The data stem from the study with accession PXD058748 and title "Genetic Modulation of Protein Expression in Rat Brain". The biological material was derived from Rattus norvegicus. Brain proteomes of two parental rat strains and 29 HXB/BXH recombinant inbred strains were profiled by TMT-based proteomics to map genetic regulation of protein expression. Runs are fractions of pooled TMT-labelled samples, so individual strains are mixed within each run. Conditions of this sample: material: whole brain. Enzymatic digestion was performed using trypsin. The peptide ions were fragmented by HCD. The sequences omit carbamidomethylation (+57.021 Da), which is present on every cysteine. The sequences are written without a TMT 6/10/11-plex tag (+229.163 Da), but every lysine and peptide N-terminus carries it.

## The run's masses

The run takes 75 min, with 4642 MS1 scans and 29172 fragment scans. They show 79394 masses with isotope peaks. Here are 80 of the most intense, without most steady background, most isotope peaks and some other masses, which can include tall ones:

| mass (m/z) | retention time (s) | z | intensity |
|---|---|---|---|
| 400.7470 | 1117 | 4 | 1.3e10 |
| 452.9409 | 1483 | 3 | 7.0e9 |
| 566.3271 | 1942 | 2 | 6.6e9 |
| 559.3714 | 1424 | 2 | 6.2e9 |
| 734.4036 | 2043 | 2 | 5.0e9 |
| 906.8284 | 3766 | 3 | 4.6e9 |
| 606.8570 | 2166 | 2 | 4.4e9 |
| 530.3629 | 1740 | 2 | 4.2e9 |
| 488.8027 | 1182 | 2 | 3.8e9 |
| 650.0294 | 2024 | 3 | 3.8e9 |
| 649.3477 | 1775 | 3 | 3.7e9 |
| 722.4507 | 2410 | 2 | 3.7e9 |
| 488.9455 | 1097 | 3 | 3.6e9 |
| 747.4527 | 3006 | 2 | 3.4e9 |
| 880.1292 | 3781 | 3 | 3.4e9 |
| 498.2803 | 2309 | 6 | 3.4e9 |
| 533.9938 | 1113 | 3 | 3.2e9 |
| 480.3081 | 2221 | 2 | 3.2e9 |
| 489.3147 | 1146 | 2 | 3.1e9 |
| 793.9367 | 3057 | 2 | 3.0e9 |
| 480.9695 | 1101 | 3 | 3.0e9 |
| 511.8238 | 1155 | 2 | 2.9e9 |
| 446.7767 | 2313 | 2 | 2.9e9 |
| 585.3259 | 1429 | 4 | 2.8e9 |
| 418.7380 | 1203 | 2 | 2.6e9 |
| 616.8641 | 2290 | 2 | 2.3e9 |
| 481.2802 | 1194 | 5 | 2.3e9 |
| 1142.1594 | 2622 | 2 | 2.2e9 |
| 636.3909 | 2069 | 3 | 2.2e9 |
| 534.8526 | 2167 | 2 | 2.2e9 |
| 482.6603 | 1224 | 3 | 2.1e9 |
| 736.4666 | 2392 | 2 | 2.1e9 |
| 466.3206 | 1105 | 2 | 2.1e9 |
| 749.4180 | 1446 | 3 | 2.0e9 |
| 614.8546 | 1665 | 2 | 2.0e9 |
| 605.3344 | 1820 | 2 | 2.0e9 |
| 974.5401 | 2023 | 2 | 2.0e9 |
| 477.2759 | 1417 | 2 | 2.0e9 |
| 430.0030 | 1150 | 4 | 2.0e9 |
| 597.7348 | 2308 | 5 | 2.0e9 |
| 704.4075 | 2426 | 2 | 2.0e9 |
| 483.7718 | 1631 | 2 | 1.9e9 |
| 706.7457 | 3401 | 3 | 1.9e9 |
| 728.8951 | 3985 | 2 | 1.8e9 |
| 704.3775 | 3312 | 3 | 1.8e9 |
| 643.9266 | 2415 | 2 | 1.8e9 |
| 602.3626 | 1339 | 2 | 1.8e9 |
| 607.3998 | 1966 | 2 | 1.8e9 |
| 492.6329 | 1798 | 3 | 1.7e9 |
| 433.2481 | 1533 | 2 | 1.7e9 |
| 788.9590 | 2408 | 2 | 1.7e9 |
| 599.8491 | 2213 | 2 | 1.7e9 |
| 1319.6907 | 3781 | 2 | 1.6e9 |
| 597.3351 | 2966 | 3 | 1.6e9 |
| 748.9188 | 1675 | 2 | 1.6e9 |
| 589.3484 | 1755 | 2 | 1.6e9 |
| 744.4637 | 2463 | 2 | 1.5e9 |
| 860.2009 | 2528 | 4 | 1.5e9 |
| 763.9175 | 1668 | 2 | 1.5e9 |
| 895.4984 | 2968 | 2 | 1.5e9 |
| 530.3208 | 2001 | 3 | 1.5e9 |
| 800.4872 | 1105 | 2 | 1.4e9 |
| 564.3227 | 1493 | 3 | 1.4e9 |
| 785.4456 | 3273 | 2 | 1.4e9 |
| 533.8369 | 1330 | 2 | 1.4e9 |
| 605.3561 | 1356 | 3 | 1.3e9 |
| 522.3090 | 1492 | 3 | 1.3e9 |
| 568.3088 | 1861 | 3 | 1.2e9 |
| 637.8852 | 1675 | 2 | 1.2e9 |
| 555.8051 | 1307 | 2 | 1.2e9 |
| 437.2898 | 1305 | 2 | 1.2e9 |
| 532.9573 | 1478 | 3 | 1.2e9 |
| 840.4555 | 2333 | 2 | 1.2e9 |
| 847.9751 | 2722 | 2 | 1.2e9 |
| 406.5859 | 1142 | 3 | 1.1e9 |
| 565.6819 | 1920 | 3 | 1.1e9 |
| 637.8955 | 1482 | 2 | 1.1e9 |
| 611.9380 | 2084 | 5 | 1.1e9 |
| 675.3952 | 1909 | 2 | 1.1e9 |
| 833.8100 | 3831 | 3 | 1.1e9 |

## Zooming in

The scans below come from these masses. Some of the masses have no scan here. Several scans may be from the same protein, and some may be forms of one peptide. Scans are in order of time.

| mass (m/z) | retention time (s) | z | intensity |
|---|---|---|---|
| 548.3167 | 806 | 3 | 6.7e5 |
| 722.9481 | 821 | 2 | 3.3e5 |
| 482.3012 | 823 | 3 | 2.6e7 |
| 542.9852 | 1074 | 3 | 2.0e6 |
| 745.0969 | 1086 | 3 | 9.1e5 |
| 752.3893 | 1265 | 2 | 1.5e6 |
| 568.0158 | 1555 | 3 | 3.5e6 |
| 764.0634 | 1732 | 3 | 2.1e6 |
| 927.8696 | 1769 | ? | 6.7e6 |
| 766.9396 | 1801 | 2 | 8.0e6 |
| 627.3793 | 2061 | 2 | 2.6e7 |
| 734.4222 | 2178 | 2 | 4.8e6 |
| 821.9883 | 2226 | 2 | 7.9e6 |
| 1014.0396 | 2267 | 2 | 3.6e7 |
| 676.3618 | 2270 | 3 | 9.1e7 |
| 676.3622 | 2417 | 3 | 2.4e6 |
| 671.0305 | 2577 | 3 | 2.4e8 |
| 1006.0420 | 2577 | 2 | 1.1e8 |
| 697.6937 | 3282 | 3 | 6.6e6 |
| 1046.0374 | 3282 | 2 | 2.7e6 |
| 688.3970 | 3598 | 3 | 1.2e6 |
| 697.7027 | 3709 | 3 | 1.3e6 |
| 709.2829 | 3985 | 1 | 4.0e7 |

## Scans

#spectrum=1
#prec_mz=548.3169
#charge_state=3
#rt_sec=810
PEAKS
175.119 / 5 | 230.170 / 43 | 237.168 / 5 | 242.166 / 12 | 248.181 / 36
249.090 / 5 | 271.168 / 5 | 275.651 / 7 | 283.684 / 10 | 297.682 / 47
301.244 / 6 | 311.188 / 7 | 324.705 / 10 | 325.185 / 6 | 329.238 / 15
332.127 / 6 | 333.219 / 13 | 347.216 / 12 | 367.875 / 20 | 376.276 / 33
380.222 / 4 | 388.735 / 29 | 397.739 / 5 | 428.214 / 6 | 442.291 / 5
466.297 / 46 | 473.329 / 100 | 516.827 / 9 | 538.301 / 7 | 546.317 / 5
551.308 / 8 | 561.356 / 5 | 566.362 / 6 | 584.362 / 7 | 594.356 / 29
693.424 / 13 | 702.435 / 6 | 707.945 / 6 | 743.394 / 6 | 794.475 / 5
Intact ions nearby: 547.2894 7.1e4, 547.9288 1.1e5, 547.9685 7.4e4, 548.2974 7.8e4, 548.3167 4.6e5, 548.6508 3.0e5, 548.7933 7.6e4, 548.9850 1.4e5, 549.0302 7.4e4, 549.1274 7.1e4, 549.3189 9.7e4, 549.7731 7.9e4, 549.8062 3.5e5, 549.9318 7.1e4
Assignment: VHQVTM[Oxidation]TQPK
Match confidence: 99%
Protein: Similar to CLIP-170-related protein (Predicted) (Clip3, A6J9W1)
Ion assignments: 230.170 -> intact tag, 237.168 -> y2^2, 249.090 -> internal-TM[Oxidation], 297.682 -> b3^2, 301.244 -> a1, 329.238 -> b1, 347.216 -> b4^2, 376.276 -> y1, 388.735 -> b5-H2O^2, 397.739 -> b5^2, 466.297 -> b2, 473.329 -> y2, 566.362 -> a3, 584.362 -> y3-NH3, 594.356 -> b3, 693.424 -> b4, 702.435 -> y4, 794.475 -> b5

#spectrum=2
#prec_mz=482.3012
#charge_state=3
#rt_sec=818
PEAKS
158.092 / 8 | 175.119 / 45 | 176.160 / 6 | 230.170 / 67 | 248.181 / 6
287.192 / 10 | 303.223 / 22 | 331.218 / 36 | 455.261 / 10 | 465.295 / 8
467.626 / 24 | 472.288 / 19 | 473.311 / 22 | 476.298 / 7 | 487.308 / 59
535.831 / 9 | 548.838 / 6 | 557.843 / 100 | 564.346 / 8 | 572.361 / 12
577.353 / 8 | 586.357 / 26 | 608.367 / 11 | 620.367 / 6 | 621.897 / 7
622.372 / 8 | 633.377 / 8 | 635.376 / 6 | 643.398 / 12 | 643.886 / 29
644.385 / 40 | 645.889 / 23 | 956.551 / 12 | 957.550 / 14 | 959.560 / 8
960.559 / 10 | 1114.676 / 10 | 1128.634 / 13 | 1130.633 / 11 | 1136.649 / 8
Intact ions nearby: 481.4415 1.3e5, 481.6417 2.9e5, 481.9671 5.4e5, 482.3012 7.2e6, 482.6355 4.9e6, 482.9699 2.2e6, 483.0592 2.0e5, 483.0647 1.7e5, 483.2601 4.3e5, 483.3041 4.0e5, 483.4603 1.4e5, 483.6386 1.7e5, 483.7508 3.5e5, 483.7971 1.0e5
Assignment: TPSTKPTVR
Match confidence: 99%
Protein: MTSS I-BAR domain containing 2 (Mtss2, D4A3S6)
Ion assignments: 158.092 -> y1-NH3, 175.119 -> y1, 230.170 -> intact tag, 303.223 -> a1, 331.218 -> b1, 455.261 -> y4-NH3, 472.288 -> y4, 476.298 -> precursor-H2O^3, 487.308 -> b5^2, 535.831 -> b6^2, 548.838 -> y8-H2O^2, 557.843 -> y8^2, 577.353 -> b7-H2O^2, 586.357 -> b7^2, 643.398 -> internal-PSTK, 1114.676 -> y8

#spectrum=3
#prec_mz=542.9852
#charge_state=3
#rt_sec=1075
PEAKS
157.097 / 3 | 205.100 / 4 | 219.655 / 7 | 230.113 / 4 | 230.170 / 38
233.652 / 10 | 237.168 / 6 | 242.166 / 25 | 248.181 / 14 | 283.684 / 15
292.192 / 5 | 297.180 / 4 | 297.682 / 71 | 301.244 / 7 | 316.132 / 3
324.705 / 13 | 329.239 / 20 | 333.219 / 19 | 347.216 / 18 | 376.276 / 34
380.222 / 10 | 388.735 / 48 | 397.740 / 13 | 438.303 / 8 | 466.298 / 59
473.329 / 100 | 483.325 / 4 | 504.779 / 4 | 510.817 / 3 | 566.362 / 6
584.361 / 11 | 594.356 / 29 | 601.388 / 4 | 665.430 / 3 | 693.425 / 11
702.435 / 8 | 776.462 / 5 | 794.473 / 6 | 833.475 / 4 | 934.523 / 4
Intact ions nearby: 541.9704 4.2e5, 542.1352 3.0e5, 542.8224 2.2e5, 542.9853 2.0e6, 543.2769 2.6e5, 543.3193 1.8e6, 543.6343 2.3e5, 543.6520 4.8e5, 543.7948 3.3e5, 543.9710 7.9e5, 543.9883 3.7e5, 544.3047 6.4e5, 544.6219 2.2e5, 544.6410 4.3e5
Against scan 1, the neutral mass is about 16.00 Da lighter. Recurring here: scan 1's b4, b4^2, b5, b5^2, y1, y2, y2^2 and y4.
Assignment: VHQVTMTQPK
Match confidence: 99%
Protein: Similar to CLIP-170-related protein (Predicted) (Clip3, A6J9W1)
Ion assignments: 230.113 -> internal-TQ, 230.170 -> intact tag, 233.652 -> b2^2, 237.168 -> y2^2, 297.682 -> b3^2, 301.244 -> a1, 329.239 -> b1, 347.216 -> b4^2, 376.276 -> y1, 388.735 -> b5-H2O^2, 397.740 -> b5^2, 438.303 -> a2, 466.298 -> b2, 473.329 -> y2, 504.779 -> b7-H2O^2, 566.362 -> a3, 584.361 -> y3-NH3, 594.356 -> b3, 601.388 -> y3, 665.430 -> a4, 693.425 -> b4, 702.435 -> y4, 776.462 -> b5-H2O, 794.473 -> b5, 833.475 -> y5, 934.523 -> y6

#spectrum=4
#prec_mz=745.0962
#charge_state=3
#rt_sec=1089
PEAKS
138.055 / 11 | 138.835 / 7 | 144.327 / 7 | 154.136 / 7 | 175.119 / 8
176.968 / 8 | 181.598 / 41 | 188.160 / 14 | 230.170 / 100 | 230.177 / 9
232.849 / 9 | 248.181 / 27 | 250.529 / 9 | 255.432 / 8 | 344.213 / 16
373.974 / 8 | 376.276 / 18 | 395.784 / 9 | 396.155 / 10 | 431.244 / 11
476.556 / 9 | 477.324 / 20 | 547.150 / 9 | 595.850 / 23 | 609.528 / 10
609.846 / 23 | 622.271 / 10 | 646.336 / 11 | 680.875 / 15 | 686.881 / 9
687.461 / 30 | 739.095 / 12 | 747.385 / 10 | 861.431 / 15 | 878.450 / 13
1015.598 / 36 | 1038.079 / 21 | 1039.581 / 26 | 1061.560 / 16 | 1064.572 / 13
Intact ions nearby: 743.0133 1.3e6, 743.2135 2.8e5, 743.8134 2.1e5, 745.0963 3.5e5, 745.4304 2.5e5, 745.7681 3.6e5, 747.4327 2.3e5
Assignment: NSSQTGGKPGSSPITK
Match confidence: 99%
Protein: Mediator of RNA polymerase II transcription subunit 1 (Med1, D3ZRN2)
Ion assignments: 230.170 -> intact tag, 344.213 -> b1, 376.276 -> y1, 431.244 -> b2, 477.324 -> y2, 609.846 -> b8^2, 646.336 -> b4, 686.881 -> b10^2, 687.461 -> y4, 739.095 -> precursor-H2O^3, 747.385 -> b5, 861.431 -> b7, 1015.598 -> y8

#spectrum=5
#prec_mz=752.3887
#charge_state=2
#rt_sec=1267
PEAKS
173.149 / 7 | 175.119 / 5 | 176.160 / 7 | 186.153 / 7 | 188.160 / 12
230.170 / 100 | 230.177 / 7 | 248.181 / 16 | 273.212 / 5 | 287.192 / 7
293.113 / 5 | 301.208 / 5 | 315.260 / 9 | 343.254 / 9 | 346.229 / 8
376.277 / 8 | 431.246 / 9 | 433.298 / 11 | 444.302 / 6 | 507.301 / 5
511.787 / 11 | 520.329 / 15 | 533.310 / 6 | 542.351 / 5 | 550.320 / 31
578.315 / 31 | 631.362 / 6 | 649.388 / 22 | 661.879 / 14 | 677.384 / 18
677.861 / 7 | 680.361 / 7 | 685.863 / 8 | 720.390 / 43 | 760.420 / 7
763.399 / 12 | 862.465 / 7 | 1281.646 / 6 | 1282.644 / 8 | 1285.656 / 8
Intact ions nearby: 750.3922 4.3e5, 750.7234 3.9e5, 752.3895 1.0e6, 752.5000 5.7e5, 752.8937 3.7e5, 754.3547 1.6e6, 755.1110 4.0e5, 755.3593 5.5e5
Assignment: GSGFVM[Oxidation]CSGK
Match confidence: 99%
Protein: E3 ubiquitin-protein ligase RNF220 (Rnf220, A0A8I6AQ97)
Ion assignments: 230.170 -> intact tag, 287.192 -> b1, 346.229 -> a2, 376.277 -> y1, 431.246 -> b3, 433.298 -> y2, 520.329 -> y3, 550.320 -> a4, 578.315 -> b4, 649.388 -> a5, 677.384 -> b5, 680.361 -> y4, 720.390 -> precursor-CH4SO^2, 760.420 -> b6-CH4SO, 763.399 -> y5-CH4SO, 862.465 -> y6-CH4SO

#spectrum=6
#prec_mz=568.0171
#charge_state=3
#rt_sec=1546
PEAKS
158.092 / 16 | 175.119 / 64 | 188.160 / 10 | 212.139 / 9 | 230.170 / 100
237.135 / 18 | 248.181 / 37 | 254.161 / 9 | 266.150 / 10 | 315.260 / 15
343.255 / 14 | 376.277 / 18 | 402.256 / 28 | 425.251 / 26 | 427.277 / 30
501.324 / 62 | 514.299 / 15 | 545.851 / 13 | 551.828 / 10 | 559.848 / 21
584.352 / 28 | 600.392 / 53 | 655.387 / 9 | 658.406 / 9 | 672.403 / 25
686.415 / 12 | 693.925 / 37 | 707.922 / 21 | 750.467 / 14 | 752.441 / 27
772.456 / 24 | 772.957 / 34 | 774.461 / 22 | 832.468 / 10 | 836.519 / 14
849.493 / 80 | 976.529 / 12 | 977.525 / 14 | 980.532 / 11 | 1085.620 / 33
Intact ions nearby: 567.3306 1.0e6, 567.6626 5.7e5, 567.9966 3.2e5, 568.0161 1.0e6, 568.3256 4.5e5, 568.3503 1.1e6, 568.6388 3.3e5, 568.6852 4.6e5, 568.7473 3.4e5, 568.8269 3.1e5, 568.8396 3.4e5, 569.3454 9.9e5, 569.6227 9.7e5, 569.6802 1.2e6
Assignment: TAVVPRPPAPAGALR
Match confidence: 99%
Protein: Voltage-gated potassium channel subunit beta-3 (Kcnab3, Q63494)
Ion assignments: 158.092 -> y1-NH3, 175.119 -> y1, 230.170 -> intact tag, 254.161 -> internal-PR, 266.150 -> internal-PPA, 402.256 -> b2, 425.251 -> y9^2, 427.277 -> b6^2, 501.324 -> b3, 551.828 -> y11^2, 559.848 -> b9^2, 584.352 -> y6, 600.392 -> b4, 655.387 -> y7, 672.403 -> b12^2, 686.415 -> y14^2, 707.922 -> b13^2, 752.441 -> y8, 832.468 -> y9-NH3, 836.519 -> b6-NH3, 849.493 -> y9, 1085.620 -> y11-NH3

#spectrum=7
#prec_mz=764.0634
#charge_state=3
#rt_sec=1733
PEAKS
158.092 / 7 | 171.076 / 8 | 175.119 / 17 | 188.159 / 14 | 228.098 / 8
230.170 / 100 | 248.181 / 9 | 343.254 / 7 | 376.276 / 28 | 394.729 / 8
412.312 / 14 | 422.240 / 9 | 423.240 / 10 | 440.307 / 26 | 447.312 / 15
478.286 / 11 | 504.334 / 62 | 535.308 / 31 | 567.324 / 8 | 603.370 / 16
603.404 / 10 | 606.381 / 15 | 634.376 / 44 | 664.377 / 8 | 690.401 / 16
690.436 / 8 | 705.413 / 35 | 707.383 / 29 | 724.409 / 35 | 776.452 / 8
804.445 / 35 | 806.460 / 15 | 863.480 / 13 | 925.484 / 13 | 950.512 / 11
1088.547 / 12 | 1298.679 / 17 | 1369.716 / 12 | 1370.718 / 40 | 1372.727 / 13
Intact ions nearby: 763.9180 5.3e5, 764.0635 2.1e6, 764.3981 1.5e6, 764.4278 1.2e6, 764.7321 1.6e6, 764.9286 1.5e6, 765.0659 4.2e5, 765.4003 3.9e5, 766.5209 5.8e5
Assignment: FTGVATGSTGSTGSCSVGAK
Match confidence: 99%
Protein: Tousled-like kinase 1 (Tlk1, A0A096MJL4)
Ion assignments: 230.170 -> intact tag, 376.276 -> y1, 447.312 -> y2, 478.286 -> b2, 504.334 -> y3, 535.308 -> b3, 603.404 -> y4, 606.381 -> a4, 634.376 -> b4, 690.436 -> y5, 705.413 -> b5, 806.460 -> b6, 863.480 -> b7, 950.512 -> b8

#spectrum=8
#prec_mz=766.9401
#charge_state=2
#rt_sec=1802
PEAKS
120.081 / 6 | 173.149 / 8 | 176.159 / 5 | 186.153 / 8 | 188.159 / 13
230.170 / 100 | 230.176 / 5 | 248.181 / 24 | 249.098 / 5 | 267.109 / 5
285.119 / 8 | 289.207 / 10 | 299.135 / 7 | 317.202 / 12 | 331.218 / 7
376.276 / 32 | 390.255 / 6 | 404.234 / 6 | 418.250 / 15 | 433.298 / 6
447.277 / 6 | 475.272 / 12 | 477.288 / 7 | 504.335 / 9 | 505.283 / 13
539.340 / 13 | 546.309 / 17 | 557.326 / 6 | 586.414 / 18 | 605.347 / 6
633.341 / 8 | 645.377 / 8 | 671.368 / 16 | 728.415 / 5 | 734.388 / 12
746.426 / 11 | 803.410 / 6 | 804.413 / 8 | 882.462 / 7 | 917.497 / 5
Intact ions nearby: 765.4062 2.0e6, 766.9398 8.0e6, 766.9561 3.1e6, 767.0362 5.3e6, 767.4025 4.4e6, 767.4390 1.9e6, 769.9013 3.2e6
Assignment: STSQTFIYK
Match confidence: 99%
Protein: Lysine-specific histone demethylase (Kdm1a, A0ABK0LI04)
Ion assignments: 120.081 -> immonium F, 230.170 -> intact tag, 289.207 -> a1, 317.202 -> b1, 376.276 -> y1, 390.255 -> a2, 418.250 -> b2, 477.288 -> a3, 505.283 -> b3, 539.340 -> y2, 605.347 -> a4, 633.341 -> b4, 734.388 -> b5

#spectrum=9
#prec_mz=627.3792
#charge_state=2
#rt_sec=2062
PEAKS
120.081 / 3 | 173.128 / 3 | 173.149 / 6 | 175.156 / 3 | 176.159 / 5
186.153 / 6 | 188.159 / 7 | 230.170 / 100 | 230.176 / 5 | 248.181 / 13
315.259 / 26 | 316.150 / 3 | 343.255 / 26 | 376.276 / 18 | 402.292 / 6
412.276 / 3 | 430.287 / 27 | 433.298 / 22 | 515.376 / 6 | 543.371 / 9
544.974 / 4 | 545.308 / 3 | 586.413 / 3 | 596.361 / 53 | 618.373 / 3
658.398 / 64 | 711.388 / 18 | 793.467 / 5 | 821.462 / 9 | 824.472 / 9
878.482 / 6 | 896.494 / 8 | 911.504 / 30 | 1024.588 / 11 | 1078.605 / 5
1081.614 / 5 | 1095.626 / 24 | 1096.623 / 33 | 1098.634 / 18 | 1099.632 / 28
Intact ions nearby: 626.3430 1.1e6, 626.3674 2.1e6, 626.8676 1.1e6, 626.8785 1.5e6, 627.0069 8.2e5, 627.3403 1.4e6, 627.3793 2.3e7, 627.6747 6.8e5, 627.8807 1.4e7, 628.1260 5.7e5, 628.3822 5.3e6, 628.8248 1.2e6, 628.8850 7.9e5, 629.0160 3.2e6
Assignment: LSLDYGK
Match confidence: 99%
Protein: Tubulin alpha-8 chain (Tuba8, Q6AY56)
Ion assignments: 230.170 -> intact tag, 315.259 -> a1, 316.150 -> internal-SLD, 343.255 -> b1, 376.276 -> y1, 402.292 -> a2, 412.276 -> b2-H2O, 430.287 -> b2, 433.298 -> y2, 515.376 -> a3, 543.371 -> b3, 596.361 -> y3, 618.373 -> precursor-H2O^2, 658.398 -> b4, 711.388 -> y4, 793.467 -> a5, 821.462 -> b5, 824.472 -> y5, 878.482 -> b6, 911.504 -> y6

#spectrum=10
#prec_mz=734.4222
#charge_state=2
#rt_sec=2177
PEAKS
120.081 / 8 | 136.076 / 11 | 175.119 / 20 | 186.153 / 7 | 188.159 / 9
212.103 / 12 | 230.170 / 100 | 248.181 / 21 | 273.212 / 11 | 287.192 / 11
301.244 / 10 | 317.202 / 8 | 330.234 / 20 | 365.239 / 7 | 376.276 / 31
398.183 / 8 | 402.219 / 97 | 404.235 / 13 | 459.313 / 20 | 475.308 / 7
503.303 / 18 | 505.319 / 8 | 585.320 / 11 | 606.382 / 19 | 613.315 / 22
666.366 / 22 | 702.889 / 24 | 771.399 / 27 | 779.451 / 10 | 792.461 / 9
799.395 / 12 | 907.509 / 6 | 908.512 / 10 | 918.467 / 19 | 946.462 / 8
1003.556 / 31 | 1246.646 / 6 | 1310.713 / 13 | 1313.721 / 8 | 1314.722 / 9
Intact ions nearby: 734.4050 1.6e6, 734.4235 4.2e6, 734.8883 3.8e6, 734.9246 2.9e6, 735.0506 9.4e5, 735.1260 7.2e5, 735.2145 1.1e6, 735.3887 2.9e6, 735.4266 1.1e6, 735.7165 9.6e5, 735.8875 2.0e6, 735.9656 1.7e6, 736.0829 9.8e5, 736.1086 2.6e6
Assignment: SSVYLQVSSLR
Match confidence: 99%
Protein: Ig-like domain-containing protein (A0ABK0LEA9)
Ion assignments: 136.076 -> immonium Y, 175.119 -> y1, 230.170 -> intact tag, 317.202 -> b1, 404.235 -> b2, 475.308 -> a3, 503.303 -> b3, 666.366 -> b4, 779.451 -> b5, 907.509 -> b6

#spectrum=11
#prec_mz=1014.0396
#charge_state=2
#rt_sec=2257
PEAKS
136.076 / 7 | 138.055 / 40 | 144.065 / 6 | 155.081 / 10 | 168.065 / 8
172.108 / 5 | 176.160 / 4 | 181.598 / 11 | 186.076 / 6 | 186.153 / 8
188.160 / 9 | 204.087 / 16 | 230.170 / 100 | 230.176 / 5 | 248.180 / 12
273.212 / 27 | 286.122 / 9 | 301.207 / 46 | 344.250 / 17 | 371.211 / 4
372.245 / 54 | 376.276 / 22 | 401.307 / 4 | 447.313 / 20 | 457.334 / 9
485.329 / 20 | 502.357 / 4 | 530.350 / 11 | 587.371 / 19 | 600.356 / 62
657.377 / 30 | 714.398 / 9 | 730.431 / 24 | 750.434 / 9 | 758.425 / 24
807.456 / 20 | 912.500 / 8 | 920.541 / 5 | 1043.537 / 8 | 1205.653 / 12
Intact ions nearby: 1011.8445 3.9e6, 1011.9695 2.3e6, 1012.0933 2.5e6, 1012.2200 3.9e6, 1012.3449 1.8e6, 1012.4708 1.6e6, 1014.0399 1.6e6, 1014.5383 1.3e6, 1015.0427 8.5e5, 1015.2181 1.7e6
Assignment: AALDGTPGMIGYGM[Oxidation]AK
Match confidence: 90%
Alternative assignments: AALDGTPGM[Oxidation]IGYGMAK (5%)
These differ only in where the modification sits.
Protein: Dihydropteridine reductase (Qdpr, P11348)
Ion assignments, taking the likeliest candidate: 136.076 -> immonium Y, 155.081 -> internal-PG, 230.170 -> intact tag, 273.212 -> a1, 286.122 -> internal-PGM, 301.207 -> b1, 344.250 -> a2, 372.245 -> b2, 376.276 -> y1, 447.313 -> y2, 457.334 -> a3, 485.329 -> b3, 530.350 -> y3-CH4SO, 587.371 -> y4-CH4SO, 600.356 -> b4, 657.377 -> b5, 730.431 -> a6, 750.434 -> y5-CH4SO, 758.425 -> b6, 807.456 -> y6-CH4SO, 912.500 -> b8, 920.541 -> y7-CH4SO, 1043.537 -> b9, 1205.653 -> y10-CH4SO

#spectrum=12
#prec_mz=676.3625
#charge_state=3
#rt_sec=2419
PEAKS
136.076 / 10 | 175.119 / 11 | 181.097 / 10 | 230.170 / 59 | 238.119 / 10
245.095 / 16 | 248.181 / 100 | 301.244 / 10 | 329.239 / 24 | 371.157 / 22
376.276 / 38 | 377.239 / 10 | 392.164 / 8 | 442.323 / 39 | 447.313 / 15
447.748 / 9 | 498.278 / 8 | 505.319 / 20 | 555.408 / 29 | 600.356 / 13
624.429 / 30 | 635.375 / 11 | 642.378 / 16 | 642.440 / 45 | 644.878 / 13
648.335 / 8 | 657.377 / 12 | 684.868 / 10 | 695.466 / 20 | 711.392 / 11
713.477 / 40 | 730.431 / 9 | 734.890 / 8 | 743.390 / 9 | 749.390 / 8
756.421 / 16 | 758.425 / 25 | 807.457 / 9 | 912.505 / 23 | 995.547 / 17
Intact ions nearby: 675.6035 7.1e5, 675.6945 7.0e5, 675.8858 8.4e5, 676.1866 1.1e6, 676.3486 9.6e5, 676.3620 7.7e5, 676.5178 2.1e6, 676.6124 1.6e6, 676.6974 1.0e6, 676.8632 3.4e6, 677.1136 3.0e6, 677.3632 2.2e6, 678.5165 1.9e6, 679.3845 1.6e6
Same neutral mass as scan 11, at another charge, but 3 min later. A modification may sit on another residue here, which would move the fragments between the two sites. The peaks in common include that scan's b4, b5, b6, b8, y1 and y2.
Assignment: AALDGTPGM[Oxidation]IGYGMAK
Match confidence: 90%
Protein: Dihydropteridine reductase (Qdpr, P11348)
Ion assignments: 136.076 -> immonium Y, 230.170 -> intact tag, 376.276 -> y1, 447.313 -> y2, 600.356 -> b4, 635.375 -> y4, 657.377 -> b5, 730.431 -> a6, 758.425 -> b6, 912.505 -> b8

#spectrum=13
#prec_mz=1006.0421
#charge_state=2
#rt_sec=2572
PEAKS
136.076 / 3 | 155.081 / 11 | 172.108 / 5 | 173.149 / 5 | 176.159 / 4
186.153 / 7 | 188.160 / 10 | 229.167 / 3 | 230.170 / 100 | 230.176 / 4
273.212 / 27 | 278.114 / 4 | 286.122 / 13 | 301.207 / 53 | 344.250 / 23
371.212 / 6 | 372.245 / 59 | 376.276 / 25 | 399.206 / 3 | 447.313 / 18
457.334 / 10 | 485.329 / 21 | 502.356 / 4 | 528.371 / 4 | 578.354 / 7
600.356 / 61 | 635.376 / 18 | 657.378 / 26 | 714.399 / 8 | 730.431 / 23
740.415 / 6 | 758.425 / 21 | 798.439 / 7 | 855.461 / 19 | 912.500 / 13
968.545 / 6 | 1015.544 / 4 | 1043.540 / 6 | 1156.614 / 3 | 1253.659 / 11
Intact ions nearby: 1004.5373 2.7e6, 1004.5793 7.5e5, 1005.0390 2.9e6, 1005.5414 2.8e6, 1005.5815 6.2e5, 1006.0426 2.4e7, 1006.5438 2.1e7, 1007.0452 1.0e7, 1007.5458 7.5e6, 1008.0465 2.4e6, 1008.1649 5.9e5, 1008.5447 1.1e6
Against scan 11, the neutral mass is about 15.99 Da lighter. Recurring here: that scan's b3, b4, b5, b6, b8, b9, y1 and y2.
Assignment: AALDGTPGMIGYGMAK
Match confidence: 99%
Protein: Dihydropteridine reductase (Qdpr, P11348)
Ion assignments: 136.076 -> immonium Y, 155.081 -> internal-PG, 230.170 -> intact tag, 273.212 -> a1, 278.114 -> internal-GYG, 286.122 -> internal-PGM, 301.207 -> b1, 344.250 -> a2, 372.245 -> b2, 376.276 -> y1, 399.206 -> internal-PGMI, 447.313 -> y2, 457.334 -> a3, 485.329 -> b3, 578.354 -> y3, 600.356 -> b4, 635.376 -> y4, 657.378 -> b5, 730.431 -> a6, 740.415 -> b6-H2O, 758.425 -> b6, 798.439 -> y5, 912.500 -> b8, 968.545 -> y7, 1015.544 -> a9, 1043.540 -> b9, 1253.659 -> y10

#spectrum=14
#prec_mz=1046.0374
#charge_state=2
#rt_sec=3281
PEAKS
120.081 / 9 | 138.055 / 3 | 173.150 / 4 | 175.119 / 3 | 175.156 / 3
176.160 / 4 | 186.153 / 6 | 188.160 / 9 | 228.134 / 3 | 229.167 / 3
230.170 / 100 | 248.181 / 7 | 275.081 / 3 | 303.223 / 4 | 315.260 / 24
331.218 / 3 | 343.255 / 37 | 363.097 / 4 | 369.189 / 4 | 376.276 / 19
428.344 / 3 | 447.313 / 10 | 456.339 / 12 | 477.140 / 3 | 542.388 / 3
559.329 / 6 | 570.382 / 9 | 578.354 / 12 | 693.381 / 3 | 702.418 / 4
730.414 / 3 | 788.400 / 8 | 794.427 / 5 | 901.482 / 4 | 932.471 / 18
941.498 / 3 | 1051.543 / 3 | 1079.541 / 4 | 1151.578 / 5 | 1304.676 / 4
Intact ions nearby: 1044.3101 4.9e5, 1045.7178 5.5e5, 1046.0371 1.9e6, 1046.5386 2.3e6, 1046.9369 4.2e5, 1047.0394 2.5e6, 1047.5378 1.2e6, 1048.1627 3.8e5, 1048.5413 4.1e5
Assignment: LLNCSDFAFTDMAK
Match confidence: 99%
Protein: Vacuolar protein sorting-associated protein 33B (Vps33b, Q63616)
Ion assignments: 120.081 -> immonium F, 228.134 -> internal-LN, 230.170 -> intact tag, 275.081 -> internal-NC, 315.260 -> a1, 343.255 -> b1, 363.097 -> internal-CSD, 376.276 -> y1, 428.344 -> a2, 447.313 -> y2, 456.339 -> b2, 477.140 -> internal-NCSD, 542.388 -> a3, 570.382 -> b3, 578.354 -> y3, 693.381 -> y4, 702.418 -> a4, 730.414 -> b4, 794.427 -> y5, 932.471 -> b6, 941.498 -> y6, 1051.543 -> a7, 1079.541 -> b7

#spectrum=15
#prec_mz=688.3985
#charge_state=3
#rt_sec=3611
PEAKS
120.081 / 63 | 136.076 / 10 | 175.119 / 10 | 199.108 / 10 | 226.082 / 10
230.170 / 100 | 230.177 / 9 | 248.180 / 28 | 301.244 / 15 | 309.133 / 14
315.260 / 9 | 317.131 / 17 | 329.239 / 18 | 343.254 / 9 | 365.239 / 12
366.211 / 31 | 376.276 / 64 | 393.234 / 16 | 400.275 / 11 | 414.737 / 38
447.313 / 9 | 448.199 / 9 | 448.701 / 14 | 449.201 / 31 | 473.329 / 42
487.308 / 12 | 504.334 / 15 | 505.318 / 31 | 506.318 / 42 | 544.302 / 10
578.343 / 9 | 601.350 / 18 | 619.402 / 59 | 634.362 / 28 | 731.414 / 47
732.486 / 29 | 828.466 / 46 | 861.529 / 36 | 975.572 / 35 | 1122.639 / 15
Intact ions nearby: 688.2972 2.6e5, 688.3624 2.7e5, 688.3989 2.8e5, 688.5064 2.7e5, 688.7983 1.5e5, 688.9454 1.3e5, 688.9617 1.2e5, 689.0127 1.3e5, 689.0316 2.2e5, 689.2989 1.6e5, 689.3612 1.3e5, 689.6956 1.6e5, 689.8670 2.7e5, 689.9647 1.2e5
Assignment: YLIIENFIPPEEK
Match confidence: 99%
Protein: Kinesin-like protein KIF3C (Kif3c, O55165)
Ion assignments: 120.081 -> immonium F, 136.076 -> immonium Y, 230.170 -> intact tag, 365.239 -> a1, 366.211 -> y4^2, 376.276 -> y1, 393.234 -> b1, 414.737 -> y5^2, 487.308 -> y2-H2O, 505.318 -> y2, 506.318 -> b2, 619.402 -> b3, 634.362 -> y3, 731.414 -> y4, 732.486 -> b4, 828.466 -> y5, 861.529 -> b5, 975.572 -> b6, 1122.639 -> b7

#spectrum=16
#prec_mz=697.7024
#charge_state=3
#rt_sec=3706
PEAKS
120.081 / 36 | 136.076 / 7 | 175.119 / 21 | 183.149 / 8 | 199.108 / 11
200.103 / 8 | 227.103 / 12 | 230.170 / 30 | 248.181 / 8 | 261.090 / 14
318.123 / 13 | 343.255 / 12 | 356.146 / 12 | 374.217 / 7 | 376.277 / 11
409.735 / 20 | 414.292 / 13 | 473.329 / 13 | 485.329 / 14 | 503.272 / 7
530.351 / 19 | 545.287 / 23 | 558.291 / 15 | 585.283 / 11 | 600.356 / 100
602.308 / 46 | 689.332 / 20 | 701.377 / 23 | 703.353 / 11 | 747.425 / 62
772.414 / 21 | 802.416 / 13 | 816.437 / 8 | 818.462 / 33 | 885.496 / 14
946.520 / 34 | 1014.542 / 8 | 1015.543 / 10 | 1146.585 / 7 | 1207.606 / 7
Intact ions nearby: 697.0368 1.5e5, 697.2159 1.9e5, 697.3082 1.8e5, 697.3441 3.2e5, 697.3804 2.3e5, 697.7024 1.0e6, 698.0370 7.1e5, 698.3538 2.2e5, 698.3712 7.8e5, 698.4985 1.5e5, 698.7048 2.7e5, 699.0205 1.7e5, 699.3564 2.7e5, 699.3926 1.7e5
Assignment: LAADFAQMELAVGPLCR
Match confidence: 99%
Protein: Conserved oligomeric Golgi complex subunit 5 (Cog5, A0A8I6G993)
Ion assignments: 120.081 -> immonium F, 175.119 -> y1, 200.103 -> internal-AQ, 230.170 -> intact tag, 261.090 -> internal-ME, 318.123 -> y2-NH3, 343.255 -> b1, 414.292 -> b2, 485.329 -> b3, 545.287 -> y4, 585.283 -> y5-NH3, 600.356 -> b4, 602.308 -> y5, 701.377 -> y6, 747.425 -> b5, 772.414 -> y7, 818.462 -> b6, 885.496 -> y8, 946.520 -> b7, 1014.542 -> y9, 1015.543 -> y9 M+1

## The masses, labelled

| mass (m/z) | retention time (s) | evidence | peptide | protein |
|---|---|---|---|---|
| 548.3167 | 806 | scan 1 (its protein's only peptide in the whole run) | VHQVTM[Oxidation]TQPK | Clip3 (rests on one peptide) |
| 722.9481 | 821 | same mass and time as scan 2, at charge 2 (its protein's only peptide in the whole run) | TPSTKPTVR | Mtss2 (rests on one peptide) |
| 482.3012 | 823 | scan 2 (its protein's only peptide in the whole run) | TPSTKPTVR | Mtss2 (rests on one peptide) |
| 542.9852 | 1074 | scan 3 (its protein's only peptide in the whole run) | VHQVTMTQPK | Clip3 (rests on one peptide) |
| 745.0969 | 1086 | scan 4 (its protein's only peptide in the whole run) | NSSQTGGKPGSSPITK | Med1 (rests on one peptide) |
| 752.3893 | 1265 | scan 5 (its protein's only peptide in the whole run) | GSGFVM[Oxidation]CSGK | Rnf220 (rests on one peptide) |
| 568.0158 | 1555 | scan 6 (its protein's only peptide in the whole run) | TAVVPRPPAPAGALR | Kcnab3 (rests on one peptide) |
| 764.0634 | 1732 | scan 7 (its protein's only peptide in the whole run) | FTGVATGSTGSTGSCSVGAK | Tlk1 (rests on one peptide) |
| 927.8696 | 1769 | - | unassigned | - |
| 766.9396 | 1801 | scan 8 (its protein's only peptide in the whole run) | STSQTFIYK | Kdm1a (rests on one peptide) |
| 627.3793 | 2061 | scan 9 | LSLDYGK | Tuba8 |
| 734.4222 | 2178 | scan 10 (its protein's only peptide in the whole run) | SSVYLQVSSLR | Ig-like domain-containing protein (A0ABK0LEA9) (rests on one peptide) |
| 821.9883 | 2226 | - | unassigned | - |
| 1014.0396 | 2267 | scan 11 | AALDGTPGMIGYGM[Oxidation]AK (site uncertain) | Qdpr |
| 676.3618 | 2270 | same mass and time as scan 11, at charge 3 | AALDGTPGMIGYGM[Oxidation]AK (site uncertain) | Qdpr |
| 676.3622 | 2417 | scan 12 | AALDGTPGM[Oxidation]IGYGMAK | Qdpr |
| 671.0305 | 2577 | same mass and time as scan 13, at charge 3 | AALDGTPGMIGYGMAK | Qdpr |
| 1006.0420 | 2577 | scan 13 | AALDGTPGMIGYGMAK | Qdpr |
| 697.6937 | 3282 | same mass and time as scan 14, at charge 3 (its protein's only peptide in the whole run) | LLNCSDFAFTDMAK | Vps33b (rests on one peptide) |
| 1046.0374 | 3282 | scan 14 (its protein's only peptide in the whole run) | LLNCSDFAFTDMAK | Vps33b (rests on one peptide) |
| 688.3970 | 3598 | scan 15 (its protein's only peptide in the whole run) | YLIIENFIPPEEK | Kif3c (rests on one peptide) |
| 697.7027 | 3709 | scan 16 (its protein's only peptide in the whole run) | LAADFAQMELAVGPLCR | Cog5 (rests on one peptide) |
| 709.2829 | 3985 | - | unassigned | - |